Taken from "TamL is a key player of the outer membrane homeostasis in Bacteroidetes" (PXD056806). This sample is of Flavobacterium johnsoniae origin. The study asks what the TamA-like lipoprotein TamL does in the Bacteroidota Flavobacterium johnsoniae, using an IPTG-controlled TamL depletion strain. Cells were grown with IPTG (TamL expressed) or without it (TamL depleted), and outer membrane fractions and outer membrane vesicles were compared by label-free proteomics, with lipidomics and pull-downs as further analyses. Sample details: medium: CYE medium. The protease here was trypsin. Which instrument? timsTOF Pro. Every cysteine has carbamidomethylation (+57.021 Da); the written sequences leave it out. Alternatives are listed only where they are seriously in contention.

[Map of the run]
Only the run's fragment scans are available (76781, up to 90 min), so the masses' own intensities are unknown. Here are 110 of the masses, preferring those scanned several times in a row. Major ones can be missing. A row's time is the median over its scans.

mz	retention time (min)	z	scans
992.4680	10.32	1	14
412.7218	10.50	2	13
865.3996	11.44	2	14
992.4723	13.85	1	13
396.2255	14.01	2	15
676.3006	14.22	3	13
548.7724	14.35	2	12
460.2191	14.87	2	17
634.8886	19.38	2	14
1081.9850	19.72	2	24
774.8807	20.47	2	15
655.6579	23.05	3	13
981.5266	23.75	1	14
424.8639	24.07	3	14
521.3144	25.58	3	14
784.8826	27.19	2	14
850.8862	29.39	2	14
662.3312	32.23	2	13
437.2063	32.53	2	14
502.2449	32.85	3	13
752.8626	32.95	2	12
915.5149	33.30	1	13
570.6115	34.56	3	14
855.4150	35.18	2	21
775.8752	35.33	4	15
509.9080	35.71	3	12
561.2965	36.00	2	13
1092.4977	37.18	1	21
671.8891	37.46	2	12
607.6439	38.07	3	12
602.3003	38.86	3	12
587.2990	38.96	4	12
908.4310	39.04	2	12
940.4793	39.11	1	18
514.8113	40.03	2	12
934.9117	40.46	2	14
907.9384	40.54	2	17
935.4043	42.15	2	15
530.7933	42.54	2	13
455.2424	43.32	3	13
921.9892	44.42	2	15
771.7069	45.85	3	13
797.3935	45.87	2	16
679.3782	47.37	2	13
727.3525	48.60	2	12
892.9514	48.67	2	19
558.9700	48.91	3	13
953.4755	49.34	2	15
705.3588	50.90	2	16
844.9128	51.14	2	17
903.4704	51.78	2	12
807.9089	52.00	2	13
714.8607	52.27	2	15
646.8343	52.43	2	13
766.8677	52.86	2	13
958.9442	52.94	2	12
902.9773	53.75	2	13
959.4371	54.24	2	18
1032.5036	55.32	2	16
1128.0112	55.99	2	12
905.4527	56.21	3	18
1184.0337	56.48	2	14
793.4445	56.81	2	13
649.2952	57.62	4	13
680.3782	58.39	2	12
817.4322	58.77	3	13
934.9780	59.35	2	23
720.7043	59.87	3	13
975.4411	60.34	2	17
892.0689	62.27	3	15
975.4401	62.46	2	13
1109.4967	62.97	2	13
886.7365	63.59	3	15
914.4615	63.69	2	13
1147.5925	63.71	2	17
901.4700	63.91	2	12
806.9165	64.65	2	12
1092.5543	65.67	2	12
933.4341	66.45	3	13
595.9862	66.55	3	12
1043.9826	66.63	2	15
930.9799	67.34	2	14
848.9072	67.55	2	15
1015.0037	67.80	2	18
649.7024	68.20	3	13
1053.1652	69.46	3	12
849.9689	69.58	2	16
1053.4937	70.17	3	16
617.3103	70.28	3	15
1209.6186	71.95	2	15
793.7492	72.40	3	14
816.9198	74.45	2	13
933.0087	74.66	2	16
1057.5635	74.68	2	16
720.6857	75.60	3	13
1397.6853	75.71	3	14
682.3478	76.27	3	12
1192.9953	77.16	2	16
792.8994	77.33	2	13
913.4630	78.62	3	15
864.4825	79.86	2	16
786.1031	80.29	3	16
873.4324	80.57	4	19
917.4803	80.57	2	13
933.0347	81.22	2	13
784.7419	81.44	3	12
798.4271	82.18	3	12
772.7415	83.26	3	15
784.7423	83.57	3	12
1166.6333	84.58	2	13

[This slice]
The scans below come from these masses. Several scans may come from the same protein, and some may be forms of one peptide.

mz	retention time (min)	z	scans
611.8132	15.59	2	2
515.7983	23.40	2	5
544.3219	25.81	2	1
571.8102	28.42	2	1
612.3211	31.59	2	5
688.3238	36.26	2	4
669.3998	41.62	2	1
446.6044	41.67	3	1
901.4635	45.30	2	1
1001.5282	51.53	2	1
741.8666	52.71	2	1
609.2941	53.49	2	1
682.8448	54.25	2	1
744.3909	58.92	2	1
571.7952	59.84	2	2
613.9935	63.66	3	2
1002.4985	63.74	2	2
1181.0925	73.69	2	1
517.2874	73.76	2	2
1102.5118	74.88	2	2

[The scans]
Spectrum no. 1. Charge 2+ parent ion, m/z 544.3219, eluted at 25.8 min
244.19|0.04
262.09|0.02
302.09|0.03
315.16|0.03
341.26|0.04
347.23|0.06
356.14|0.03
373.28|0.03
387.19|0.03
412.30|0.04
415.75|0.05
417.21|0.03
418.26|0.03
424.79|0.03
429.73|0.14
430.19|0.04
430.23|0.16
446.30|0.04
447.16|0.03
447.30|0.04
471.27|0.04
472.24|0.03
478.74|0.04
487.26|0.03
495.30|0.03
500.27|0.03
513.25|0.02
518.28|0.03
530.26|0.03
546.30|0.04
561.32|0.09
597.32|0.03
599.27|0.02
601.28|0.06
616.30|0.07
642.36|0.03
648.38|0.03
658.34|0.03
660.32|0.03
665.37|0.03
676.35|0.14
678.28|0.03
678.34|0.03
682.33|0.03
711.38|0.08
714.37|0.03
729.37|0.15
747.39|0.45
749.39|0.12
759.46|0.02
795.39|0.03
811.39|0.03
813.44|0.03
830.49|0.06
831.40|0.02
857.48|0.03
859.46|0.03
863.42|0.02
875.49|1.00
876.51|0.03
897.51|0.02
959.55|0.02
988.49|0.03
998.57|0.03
Assignments: y3 at 347.23 | y4 at 446.30 | y5 at 561.32 | y6 at 676.35 | y7 at 747.39 | y8 at 875.49 | b3 at 341.26 | b4 at 412.30 | b6 at 642.36 | b9^2 at 471.27 | y6-18 at 658.34 | y7-18 at 729.37 | y8-18 at 857.48 | y8-17^2 at 429.73
Best candidate: VIKADDVSLK
Estimated confidence: 99%
From: DUF4349 domain-containing protein (SAMN05444388_106126, A0A1M5PZ64)

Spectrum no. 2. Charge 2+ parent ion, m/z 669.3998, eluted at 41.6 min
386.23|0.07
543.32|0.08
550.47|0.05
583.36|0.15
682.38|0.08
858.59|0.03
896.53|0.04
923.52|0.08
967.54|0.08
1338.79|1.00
Assignments: y5 at 543.32 | b6 at 682.38 | b8 at 896.53 | b9 at 967.54
Best candidate: EVRPTVITAVPR
Estimated confidence: 90%
From: AMP-dependent synthetase and ligase (Fjoh_4728, A5FAN8)

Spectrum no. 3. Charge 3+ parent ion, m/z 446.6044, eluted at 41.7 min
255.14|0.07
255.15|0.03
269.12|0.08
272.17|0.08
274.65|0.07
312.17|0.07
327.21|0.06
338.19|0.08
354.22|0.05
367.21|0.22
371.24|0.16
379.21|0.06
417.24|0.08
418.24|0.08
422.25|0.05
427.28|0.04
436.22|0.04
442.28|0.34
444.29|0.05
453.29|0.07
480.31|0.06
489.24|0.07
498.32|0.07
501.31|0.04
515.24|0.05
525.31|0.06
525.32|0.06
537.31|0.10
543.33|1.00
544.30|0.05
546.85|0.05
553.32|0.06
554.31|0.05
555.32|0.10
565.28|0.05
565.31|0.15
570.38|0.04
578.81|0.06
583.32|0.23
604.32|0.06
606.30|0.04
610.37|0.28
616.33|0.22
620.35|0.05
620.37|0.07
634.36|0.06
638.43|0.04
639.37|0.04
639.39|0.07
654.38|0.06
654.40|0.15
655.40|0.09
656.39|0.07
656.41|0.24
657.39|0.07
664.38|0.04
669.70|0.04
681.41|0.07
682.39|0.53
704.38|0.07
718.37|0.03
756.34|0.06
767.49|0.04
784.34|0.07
Assignments: y2 at 272.17 | y3 at 371.24 | y4 at 442.28 | y5 at 543.33 | y6 at 656.41 | b5 at 583.32 | b6 at 682.39 | y2-17 at 255.15 | y3-17 at 354.22 | y5-18 at 525.31 | y6-17 at 639.39 | b3-18 at 367.21 | b5-18 at 565.31 | b6-18 at 664.38
Best candidate: EVRPTVITAVPR
Estimated confidence: 99%
From: AMP-dependent synthetase and ligase (Fjoh_4728, A5FAN8)

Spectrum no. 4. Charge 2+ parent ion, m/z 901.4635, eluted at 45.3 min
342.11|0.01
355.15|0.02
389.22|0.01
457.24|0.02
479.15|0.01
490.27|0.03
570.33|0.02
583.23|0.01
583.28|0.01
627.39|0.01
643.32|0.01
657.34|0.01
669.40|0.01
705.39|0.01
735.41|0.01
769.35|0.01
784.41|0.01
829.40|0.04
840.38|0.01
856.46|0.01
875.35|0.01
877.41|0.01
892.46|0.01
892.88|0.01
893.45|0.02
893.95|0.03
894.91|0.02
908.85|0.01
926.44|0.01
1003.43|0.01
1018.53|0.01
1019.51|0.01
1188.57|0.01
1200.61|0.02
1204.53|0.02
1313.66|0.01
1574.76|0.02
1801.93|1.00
Assignments: y3 at 389.22 | y9 at 1018.53 | y14 at 1574.76 | b4 at 457.24 | b5 at 570.33 | b6 at 669.40 | b7 at 784.41 | prec-18^2 at 892.46 | prec at 1801.93
Best candidate: KVNDIVDAENTLTNQK
Estimated confidence: 90%
From: DUF4349 domain-containing protein (SAMN05444388_106126, A0A1M5PZ64)

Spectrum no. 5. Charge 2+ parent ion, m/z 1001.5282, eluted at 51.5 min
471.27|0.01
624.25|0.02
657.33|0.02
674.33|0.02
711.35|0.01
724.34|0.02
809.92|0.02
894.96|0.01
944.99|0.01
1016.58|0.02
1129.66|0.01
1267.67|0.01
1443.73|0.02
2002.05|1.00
Assignments: y13 at 1443.73 | y18^2 at 944.99 | b7 at 674.33 | prec at 2002.05
Best candidate: ITLGSSDAEISSNPDVIKR
Estimated confidence: 60%
From: AMP-dependent synthetase and ligase (Fjoh_4728, A5FAN8), if the peptide is right

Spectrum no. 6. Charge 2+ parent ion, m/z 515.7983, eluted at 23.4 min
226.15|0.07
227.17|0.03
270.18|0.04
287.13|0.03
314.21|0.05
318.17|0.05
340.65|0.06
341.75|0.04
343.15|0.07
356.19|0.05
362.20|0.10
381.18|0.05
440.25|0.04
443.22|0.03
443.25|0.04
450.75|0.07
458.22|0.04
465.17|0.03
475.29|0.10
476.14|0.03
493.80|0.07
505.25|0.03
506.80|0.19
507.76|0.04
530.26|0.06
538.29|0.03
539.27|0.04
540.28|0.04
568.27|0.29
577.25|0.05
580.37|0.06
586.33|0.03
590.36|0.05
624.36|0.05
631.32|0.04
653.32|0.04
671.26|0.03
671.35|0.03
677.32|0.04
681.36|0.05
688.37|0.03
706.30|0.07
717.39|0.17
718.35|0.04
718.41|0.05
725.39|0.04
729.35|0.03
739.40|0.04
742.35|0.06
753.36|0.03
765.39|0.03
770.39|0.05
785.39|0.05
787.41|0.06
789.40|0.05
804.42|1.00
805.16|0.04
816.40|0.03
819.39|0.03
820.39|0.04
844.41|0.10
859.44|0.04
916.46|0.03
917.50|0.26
Assignments: y3 at 362.20 | y4 at 475.29 | y6 at 717.39 | y7 at 804.42 | y8 at 917.50 | b2 at 227.17 | b3 at 314.21 | b5-18 at 538.29 | b7-17 at 739.40 | prec-18^2 at 506.80 | NQL internal at 356.19
Best candidate: LLSNQLSQK
Estimated confidence: 99%
From: DUF4349 domain-containing protein (SAMN05444388_106126, A0A1M5PZ64)

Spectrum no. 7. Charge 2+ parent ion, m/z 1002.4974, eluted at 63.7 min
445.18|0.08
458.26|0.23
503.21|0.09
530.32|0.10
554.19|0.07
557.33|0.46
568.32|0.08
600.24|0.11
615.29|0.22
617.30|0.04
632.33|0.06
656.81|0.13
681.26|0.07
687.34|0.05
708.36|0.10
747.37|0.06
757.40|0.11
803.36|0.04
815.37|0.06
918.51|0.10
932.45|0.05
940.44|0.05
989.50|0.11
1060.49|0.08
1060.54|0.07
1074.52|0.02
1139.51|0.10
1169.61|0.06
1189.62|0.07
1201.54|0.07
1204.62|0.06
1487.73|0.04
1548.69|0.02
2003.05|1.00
Assignments: y4 at 458.26 | y5 at 557.33 | y11 at 1189.62 | b6 at 615.29 | b8 at 815.37 | b12 at 1201.54 | CGQV internal at 445.18
Best candidate: GICGQVAESNANFVVPDVK
Estimated confidence: 90%
From: GAF domain-containing protein (SAMN05444388_101495, A0A1M5GP73)

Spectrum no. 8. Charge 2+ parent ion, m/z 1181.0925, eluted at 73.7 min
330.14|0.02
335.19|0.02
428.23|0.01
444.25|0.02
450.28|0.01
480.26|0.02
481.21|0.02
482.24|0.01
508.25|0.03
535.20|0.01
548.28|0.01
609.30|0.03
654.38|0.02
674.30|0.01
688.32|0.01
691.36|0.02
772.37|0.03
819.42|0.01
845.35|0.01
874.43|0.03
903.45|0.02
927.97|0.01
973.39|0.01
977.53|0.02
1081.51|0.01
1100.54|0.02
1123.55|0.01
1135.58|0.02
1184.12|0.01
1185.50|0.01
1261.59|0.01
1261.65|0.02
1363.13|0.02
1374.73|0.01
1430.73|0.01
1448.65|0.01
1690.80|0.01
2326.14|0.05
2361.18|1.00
Assignments: y3 at 335.19 | y6 at 691.36 | y7 at 819.42 | y11 at 1261.65 | y12 at 1374.73 | b5 at 508.25 | b6 at 609.30 | b7 at 772.37 | b10 at 1100.54 | prec at 2361.18
Best candidate: FGGFVTYTNLQSNIQDQISTK
Estimated confidence: 90%
From: DUF4349 domain-containing protein (SAMN05444388_106126, A0A1M5PZ64)

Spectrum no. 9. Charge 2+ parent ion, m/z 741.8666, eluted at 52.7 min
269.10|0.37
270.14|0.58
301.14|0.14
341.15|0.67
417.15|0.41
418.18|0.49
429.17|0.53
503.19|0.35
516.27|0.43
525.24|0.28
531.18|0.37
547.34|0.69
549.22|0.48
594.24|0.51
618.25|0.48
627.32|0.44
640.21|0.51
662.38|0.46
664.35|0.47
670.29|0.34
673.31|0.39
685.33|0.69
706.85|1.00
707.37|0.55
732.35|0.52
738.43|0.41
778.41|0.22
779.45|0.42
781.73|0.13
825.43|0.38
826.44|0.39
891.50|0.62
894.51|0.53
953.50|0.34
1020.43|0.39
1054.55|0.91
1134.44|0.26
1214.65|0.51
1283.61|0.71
Assignments: y5 at 547.34 | y6 at 707.37 | y7 at 778.41 | y8 at 891.50 | y9 at 1054.55 | y11 at 1283.61 | b4 at 429.17
Best candidate: AQDNYIACSLTVK
Estimated confidence: 99%
From: GAF domain-containing protein (SAMN05444388_101495, A0A1M5GP73)

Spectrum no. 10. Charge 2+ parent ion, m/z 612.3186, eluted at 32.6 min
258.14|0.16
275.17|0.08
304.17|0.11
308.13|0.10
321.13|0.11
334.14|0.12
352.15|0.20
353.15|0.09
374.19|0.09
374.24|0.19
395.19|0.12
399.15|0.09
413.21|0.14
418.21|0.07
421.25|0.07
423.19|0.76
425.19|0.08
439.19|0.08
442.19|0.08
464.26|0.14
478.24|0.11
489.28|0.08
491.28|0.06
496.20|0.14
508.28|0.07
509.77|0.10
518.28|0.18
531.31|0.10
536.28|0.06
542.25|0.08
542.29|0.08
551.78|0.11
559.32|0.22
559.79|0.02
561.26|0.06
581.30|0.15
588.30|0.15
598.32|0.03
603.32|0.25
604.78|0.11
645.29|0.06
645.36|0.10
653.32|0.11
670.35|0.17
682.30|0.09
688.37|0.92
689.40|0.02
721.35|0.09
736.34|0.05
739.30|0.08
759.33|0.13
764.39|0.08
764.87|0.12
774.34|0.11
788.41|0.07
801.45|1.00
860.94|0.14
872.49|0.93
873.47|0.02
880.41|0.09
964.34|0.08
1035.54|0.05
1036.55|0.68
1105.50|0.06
Assignments: y2 at 275.17 | y3 at 374.24 | y5 at 559.32 | y6 at 688.37 | y7 at 801.45 | y8 at 872.49 | y9 at 1035.54 | y9^2 at 518.28 | b3 at 352.15 | b4 at 423.19 | b5 at 536.28 | y2-17 at 258.14 | y5-17 at 542.29 | y6-18 at 670.35 | y9-17^2 at 509.77 | y10-18^2 at 559.79 | b3-18 at 334.14 | a5 at 508.28 | prec-18^2 at 603.32
Best candidate: STYAIENAVQK
Estimated confidence: 99%
From: DUF4349 domain-containing protein (SAMN05444388_106126, A0A1M5PZ64)

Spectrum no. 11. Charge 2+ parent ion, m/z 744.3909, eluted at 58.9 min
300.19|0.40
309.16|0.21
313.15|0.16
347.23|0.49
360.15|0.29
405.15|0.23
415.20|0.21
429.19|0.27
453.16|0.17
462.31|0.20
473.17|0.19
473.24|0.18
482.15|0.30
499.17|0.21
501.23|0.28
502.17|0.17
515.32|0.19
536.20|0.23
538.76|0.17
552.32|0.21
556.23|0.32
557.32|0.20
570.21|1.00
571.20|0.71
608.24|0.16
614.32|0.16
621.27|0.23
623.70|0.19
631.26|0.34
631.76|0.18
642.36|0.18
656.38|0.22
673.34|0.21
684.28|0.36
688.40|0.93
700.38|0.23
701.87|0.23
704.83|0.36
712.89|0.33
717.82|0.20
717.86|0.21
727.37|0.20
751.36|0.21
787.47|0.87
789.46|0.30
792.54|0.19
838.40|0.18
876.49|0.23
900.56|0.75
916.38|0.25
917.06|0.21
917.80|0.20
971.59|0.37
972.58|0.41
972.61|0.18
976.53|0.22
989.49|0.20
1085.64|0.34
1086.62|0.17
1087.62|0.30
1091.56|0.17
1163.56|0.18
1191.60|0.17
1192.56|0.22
Assignments: y3 at 347.23 | y6 at 688.40 | y7 at 787.47 | y8 at 900.56 | y9 at 971.59 | y10 at 1085.64 | y5-17 at 557.32 | b6-18 at 570.21 | b6-17 at 571.20 | b7-17 at 684.28
Best candidate: EASDNALVNNLSLK
Estimated confidence: 90%
From: DUF4349 domain-containing protein (SAMN05444388_106126, A0A1M5PZ64)

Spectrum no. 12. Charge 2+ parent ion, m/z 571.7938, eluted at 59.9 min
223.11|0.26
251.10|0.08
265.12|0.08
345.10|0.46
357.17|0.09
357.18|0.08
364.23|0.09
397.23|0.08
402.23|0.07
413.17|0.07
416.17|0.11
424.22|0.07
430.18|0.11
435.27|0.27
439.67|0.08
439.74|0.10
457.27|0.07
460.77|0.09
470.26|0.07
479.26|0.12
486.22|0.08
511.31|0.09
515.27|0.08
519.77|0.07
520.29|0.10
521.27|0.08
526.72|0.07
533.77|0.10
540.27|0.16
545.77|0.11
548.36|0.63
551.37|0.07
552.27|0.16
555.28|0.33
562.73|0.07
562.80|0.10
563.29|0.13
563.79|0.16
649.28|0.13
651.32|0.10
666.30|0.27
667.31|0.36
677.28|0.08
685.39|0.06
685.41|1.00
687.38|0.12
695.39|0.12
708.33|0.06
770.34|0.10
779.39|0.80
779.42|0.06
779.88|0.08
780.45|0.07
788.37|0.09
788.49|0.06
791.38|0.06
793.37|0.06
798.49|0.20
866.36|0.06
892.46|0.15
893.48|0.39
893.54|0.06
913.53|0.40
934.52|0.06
Assignments: y4 at 552.27 | y5 at 666.30 | y6 at 779.39 | y7 at 892.46 | b2 at 251.10 | y5-17 at 649.28 | a2 at 223.11 | prec-17^2 at 563.29 | prec-17^2 iso1 at 563.79
Best candidate: SYLLNEFEK
Estimated confidence: 98%
From: Tryptophan 2,3-dioxygenase apoenzyme (SAMN05444388_10983, A0A1M5S0W0)

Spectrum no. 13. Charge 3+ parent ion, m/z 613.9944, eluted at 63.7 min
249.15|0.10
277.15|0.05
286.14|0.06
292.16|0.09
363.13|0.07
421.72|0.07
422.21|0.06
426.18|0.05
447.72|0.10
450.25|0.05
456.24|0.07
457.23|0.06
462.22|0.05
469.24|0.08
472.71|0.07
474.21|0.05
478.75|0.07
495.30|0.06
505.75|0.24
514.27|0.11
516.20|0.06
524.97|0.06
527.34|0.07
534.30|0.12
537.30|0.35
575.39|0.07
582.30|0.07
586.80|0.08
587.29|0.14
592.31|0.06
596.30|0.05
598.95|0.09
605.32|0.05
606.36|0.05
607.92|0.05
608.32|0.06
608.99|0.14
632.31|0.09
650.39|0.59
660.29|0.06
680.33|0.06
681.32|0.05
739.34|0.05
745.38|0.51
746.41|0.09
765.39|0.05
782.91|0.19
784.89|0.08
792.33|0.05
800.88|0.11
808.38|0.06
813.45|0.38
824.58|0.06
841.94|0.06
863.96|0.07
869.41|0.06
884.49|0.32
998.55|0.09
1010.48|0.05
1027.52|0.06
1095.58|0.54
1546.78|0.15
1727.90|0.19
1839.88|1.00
Assignments: y5 at 537.30 | y6 at 650.39 | y7 at 813.45 | y8 at 884.49 | y10 at 1095.58 | y11^2 at 605.32 | y15^2 at 863.96 | b2 at 277.15 | b4 at 534.30 | b6 at 745.38 | b7^2 at 421.72 | b8^2 at 478.75 | b9 at 1027.52 | b9^2 at 514.27 | y11-18^2 at 596.30 | y14-17 at 1546.78 | b9-17 at 1010.48 | b9-17^2 at 505.75 | b10-17^2 at 587.29 | prec-17^3 at 608.32 | YK internal at 292.16 | KEPN internal at 469.24
Best candidate: LYKEPNPNAYLATFAK
Estimated confidence: 99%
From: BadF-type ATPase (SAMN05444388_10259, A0A1M6XRI9)

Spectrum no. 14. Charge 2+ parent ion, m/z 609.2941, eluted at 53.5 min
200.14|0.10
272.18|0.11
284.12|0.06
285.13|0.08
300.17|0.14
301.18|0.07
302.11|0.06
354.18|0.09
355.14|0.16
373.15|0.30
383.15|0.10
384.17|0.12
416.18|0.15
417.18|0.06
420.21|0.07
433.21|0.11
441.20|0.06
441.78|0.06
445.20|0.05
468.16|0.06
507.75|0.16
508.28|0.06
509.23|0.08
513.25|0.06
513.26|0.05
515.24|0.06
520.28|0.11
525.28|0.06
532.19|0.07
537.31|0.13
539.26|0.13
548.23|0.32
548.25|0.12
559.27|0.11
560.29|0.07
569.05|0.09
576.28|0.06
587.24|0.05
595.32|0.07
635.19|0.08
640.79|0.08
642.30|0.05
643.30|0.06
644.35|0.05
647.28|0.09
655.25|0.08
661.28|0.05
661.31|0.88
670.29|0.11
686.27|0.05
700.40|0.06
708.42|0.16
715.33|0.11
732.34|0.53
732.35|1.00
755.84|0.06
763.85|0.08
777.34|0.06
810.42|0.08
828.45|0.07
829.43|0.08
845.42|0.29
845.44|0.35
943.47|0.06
Assignments: y4 at 433.21 | y5 at 548.23 | y6 at 661.31 | y7 at 732.35 | y8 at 845.44 | b3 at 373.15 | y3-18 at 300.17 | y4-17 at 416.18 | y6-18 at 643.30 | y7-17 at 715.33 | y9-17^2 at 507.75 | b3-18 at 355.14 | b5-18 at 539.26
Best candidate: ADWIAIDDNGK
Estimated confidence: 99%
From: BadF-type ATPase (SAMN05444388_10259, A0A1M6XRI9)

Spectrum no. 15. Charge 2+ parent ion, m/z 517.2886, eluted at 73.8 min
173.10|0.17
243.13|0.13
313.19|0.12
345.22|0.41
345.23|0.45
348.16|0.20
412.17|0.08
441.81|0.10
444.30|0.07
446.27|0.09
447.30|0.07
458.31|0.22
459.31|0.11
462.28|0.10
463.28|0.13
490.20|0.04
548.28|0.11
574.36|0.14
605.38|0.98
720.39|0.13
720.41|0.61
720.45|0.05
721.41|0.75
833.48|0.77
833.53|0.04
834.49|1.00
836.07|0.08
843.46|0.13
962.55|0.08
Assignments: y3 at 345.23 | y4 at 458.31 | y5 at 605.38 | y6 at 720.41 | y7 at 833.48 | y8 at 962.55 | EL internal at 243.13
Best candidate: AELDFLLGR
Estimated confidence: 99%
From: Smr domain-containing protein (SAMN05444388_105254, A0A1M5P6Y6)

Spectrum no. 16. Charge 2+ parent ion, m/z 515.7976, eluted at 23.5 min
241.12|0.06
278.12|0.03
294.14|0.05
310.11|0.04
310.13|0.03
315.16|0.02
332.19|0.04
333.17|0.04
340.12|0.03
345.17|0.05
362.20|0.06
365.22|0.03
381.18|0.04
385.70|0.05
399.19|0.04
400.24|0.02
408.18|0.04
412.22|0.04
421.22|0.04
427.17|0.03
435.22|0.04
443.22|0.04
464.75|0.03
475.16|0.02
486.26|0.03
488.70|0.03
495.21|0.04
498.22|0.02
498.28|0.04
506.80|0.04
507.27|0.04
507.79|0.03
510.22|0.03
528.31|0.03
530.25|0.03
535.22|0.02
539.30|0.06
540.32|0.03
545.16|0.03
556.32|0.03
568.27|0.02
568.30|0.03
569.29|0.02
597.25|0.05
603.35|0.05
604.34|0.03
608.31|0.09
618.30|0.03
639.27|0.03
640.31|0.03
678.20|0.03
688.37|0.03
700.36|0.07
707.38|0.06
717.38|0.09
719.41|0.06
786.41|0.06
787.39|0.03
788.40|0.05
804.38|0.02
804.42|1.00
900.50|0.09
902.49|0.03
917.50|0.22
Same precursor as scan 6 and at about the same time. The peaks in common include that scan's y3, y6, y7 and y8.
Assignments: y3 at 362.20 | y5 at 603.35 | y6 at 717.38 | y7 at 804.42 | y8 at 917.50 | b5 at 556.32 | y3-17 at 345.17 | y6-17 at 700.36 | y7-18 at 786.41 | y7-17 at 787.39 | y8-17 at 900.50 | a5 at 528.31 | prec-18^2 at 506.80 | LSN internal at 315.16 | LSNQ internal at 443.22
Best candidate: LLSNQLSQK
Estimated confidence: 99%
From: DUF4349 domain-containing protein (SAMN05444388_106126, A0A1M5PZ64)

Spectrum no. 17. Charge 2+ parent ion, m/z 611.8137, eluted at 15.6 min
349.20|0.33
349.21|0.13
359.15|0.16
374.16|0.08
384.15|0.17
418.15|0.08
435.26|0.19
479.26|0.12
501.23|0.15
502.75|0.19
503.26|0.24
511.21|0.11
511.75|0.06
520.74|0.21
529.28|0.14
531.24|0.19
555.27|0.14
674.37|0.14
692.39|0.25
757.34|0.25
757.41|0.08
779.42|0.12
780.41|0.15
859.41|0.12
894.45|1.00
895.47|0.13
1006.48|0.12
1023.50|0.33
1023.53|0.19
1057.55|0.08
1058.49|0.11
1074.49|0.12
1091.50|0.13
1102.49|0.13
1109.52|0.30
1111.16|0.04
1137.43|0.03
Assignments: y3 at 349.21 | y6 at 692.39 | y7 at 779.42 | y8 at 894.45 | y9^2 at 511.75 | y10 at 1109.52 | y10^2 at 555.27 | b5 at 531.24 | y6-18 at 674.37 | y9-18^2 at 502.75 | y10-18 at 1091.50 | b10-18 at 1058.49
Best candidate: ISQDSTLETTK
Estimated confidence: 99%
From: DUF4349 domain-containing protein (SAMN05444388_106126, A0A1M5PZ64)

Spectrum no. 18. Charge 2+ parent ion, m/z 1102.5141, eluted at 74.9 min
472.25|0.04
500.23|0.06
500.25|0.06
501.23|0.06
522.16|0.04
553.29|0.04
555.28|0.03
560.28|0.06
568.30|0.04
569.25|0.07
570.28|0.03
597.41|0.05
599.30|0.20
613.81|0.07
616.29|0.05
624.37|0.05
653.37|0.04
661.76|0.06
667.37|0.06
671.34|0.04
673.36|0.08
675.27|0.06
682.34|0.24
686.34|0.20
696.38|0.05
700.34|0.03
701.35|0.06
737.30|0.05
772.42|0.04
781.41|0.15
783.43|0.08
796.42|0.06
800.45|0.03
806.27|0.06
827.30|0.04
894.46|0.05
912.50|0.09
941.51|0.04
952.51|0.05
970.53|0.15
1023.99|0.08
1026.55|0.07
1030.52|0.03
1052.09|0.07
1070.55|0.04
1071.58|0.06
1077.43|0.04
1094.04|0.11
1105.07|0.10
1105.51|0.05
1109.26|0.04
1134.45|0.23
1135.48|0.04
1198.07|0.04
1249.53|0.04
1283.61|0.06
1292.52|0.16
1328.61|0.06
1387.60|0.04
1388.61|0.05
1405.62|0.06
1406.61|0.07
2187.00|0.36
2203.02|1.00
Assignments: y9 at 1077.43 | y10 at 1134.45 | y12 at 1292.52 | y13 at 1405.62 | b5 at 500.23 | b6 at 599.30 | b7 at 686.34 | b9 at 912.50 | y13-18 at 1387.60 | b8-18 at 781.41 | y13-18 iso1 at 1388.61 | y13 iso1 at 1406.61
Best candidate: GEEAIVSILGTGSNCSYFDGK
Estimated confidence: 90%
From: BadF-type ATPase (SAMN05444388_10259, A0A1M6XRI9)

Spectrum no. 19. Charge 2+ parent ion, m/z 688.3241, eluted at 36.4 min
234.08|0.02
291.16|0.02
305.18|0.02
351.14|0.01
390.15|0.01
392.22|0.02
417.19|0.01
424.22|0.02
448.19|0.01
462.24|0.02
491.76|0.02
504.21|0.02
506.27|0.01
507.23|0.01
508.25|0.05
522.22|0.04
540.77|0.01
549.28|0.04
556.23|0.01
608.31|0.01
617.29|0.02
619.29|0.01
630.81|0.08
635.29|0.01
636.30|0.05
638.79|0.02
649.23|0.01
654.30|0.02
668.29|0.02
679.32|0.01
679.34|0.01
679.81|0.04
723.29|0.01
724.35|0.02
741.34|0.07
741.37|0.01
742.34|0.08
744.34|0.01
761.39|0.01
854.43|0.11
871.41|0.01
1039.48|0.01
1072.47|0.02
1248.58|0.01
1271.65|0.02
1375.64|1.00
Assignments: no ion series assigned
Best candidate: no confident match

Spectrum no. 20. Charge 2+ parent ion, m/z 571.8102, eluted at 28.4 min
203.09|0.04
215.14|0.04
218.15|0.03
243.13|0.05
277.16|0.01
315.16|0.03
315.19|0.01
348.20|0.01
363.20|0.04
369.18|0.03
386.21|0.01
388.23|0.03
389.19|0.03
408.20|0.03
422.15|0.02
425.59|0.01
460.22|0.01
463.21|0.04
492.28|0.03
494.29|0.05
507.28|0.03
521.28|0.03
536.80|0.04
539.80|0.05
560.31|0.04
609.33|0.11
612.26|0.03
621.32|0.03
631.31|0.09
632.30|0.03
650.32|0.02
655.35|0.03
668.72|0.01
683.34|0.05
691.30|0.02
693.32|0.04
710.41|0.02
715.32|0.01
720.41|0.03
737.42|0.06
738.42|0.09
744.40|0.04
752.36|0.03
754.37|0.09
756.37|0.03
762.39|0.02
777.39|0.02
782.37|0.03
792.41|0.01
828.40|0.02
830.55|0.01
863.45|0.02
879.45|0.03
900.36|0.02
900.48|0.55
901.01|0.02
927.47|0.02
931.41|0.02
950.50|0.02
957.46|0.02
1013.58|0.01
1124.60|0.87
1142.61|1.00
Assignments: y2 at 218.15 | y4 at 494.29 | y5 at 609.33 | y6 at 737.42 | y7 at 900.48 | y8 at 1013.58 | y8^2 at 507.28 | b2 at 243.13 | b6 at 762.39 | y3-18 at 363.20 | b5-18 at 631.31 | b5-17 at 632.30 | b6-18 at 744.40 | a2 at 215.14
Best candidate: EIYKDLYAK
Estimated confidence: 99%
From: AMP-dependent synthetase and ligase (Fjoh_4728, A5FAN8)

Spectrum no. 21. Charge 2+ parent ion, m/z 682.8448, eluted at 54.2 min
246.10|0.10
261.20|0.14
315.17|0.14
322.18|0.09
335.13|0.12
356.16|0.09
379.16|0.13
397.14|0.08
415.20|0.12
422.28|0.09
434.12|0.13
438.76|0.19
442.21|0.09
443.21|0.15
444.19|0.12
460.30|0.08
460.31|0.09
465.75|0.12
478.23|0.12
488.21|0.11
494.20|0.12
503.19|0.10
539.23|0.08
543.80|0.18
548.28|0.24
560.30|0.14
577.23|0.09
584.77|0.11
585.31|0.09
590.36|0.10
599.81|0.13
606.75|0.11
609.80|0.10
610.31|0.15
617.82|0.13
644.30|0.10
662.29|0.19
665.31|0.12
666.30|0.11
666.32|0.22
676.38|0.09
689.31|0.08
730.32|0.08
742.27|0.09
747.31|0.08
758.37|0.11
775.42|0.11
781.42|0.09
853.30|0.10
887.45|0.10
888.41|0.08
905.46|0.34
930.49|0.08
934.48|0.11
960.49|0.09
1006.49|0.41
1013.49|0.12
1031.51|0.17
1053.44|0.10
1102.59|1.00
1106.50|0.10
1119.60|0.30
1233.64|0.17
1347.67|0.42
Assignments: y4 at 460.31 | y6 at 676.38 | y8 at 905.46 | y9 at 1006.49 | y10 at 1119.60 | y10^2 at 560.30 | y11 at 1233.64 | y8-18 at 887.45 | y8-17 at 888.41 | b4-18 at 442.21
Best candidate: MNLTDNSESILK
Estimated confidence: 99%
From: Tryptophan 2,3-dioxygenase apoenzyme (SAMN05444388_10983, A0A1M5S0W0)

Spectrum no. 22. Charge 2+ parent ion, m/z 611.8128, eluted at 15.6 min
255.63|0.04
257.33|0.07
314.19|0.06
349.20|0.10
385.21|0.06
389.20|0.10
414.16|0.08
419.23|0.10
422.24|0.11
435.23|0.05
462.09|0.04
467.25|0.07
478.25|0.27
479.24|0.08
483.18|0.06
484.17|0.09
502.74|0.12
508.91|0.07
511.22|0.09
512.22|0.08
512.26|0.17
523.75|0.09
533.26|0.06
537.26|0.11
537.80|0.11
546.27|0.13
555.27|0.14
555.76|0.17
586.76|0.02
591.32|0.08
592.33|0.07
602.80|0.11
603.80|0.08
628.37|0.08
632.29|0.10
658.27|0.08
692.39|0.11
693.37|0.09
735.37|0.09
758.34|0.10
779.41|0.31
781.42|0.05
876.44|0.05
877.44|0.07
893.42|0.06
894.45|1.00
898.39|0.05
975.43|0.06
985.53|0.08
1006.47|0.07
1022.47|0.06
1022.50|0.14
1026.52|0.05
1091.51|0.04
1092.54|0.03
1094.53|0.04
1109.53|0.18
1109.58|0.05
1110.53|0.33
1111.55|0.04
The same precursor as scan 17 and at about the same time. Recurring here: that scan's y6, y7, y8, y10 and y10^2.
Assignments: y4 at 478.25 | y6 at 692.39 | y7 at 779.41 | y8 at 894.45 | y9 at 1022.50 | y10 at 1109.53 | y10^2 at 555.27 | b6 at 632.29 | y8-18 at 876.44 | y9-18^2 at 502.74 | y10-18 at 1091.51 | y10-18^2 at 546.27 | prec-18^2 at 602.80
Best candidate: ISQDSTLETTK
Estimated confidence: 99%
From: DUF4349 domain-containing protein (SAMN05444388_106126, A0A1M5PZ64)

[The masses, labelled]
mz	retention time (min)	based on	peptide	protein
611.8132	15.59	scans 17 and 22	ISQDSTLETTK	DUF4349 domain-containing protein (A0A1M5PZ64)
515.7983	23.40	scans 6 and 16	LLSNQLSQK	DUF4349 domain-containing protein (A0A1M5PZ64)
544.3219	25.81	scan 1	VIKADDVSLK	DUF4349 domain-containing protein (A0A1M5PZ64)
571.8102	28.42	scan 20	EIYKDLYAK	AMP-dependent synthetase and ligase (A5FAN8)
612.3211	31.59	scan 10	STYAIENAVQK	DUF4349 domain-containing protein (A0A1M5PZ64)
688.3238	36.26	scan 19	not assigned	-
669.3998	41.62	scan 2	EVRPTVITAVPR	AMP-dependent synthetase and ligase (A5FAN8)
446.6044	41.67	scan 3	EVRPTVITAVPR	AMP-dependent synthetase and ligase (A5FAN8)
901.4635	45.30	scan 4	KVNDIVDAENTLTNQK	DUF4349 domain-containing protein (A0A1M5PZ64)
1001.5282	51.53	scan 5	ITLGSSDAEISSNPDVIKR (uncertain)	AMP-dependent synthetase and ligase (A5FAN8), if the peptide is right
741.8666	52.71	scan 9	AQDNYIACSLTVK	GAF domain-containing protein (A0A1M5GP73)
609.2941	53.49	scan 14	ADWIAIDDNGK	BadF-type ATPase (A0A1M6XRI9)
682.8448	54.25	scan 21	MNLTDNSESILK	Tryptophan 2,3-dioxygenase apoenzyme (A0A1M5S0W0)
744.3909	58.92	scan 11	EASDNALVNNLSLK	DUF4349 domain-containing protein (A0A1M5PZ64)
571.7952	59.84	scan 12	SYLLNEFEK	Tryptophan 2,3-dioxygenase apoenzyme (A0A1M5S0W0)
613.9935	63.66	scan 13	LYKEPNPNAYLATFAK	BadF-type ATPase (A0A1M6XRI9)
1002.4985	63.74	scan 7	GICGQVAESNANFVVPDVK	GAF domain-containing protein (A0A1M5GP73)
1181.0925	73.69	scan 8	FGGFVTYTNLQSNIQDQISTK	DUF4349 domain-containing protein (A0A1M5PZ64)
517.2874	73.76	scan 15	AELDFLLGR	Smr domain-containing protein (A0A1M5P6Y6)
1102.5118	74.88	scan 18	GEEAIVSILGTGSNCSYFDGK	BadF-type ATPase (A0A1M6XRI9)

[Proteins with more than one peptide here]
- Scans 1, 4, 6, 8, 10, 11, 16, 17 and 22: 7 peptides of DUF4349 domain-containing protein (SAMN05444388_106126, A0A1M5PZ64). These scans cover residues 81-123, 157-175 and 194-223 of its 304 residues.
- Scans 2, 3 and 20: 2 peptides of AMP-dependent synthetase and ligase (Fjoh_4728, A5FAN8). These scans cover residues 258-269 and 579-587 of its 592 residues. Scan 5 may belong here too.
- Scans 7 and 9: 2 peptides of GAF domain-containing protein (SAMN05444388_101495, A0A1M5GP73). These scans cover residues 74-105 of its 151 residues.
- Scans 12 and 21: 2 peptides of Tryptophan 2,3-dioxygenase apoenzyme (SAMN05444388_10983, A0A1M5S0W0). These scans cover residues 1-12 and 195-203 of its 313 residues.
- Scans 13, 14 and 18: 3 peptides of BadF-type ATPase (SAMN05444388_10259, A0A1M6XRI9). These scans cover residues 12-22, 108-128 and 186-201 of its 283 residues.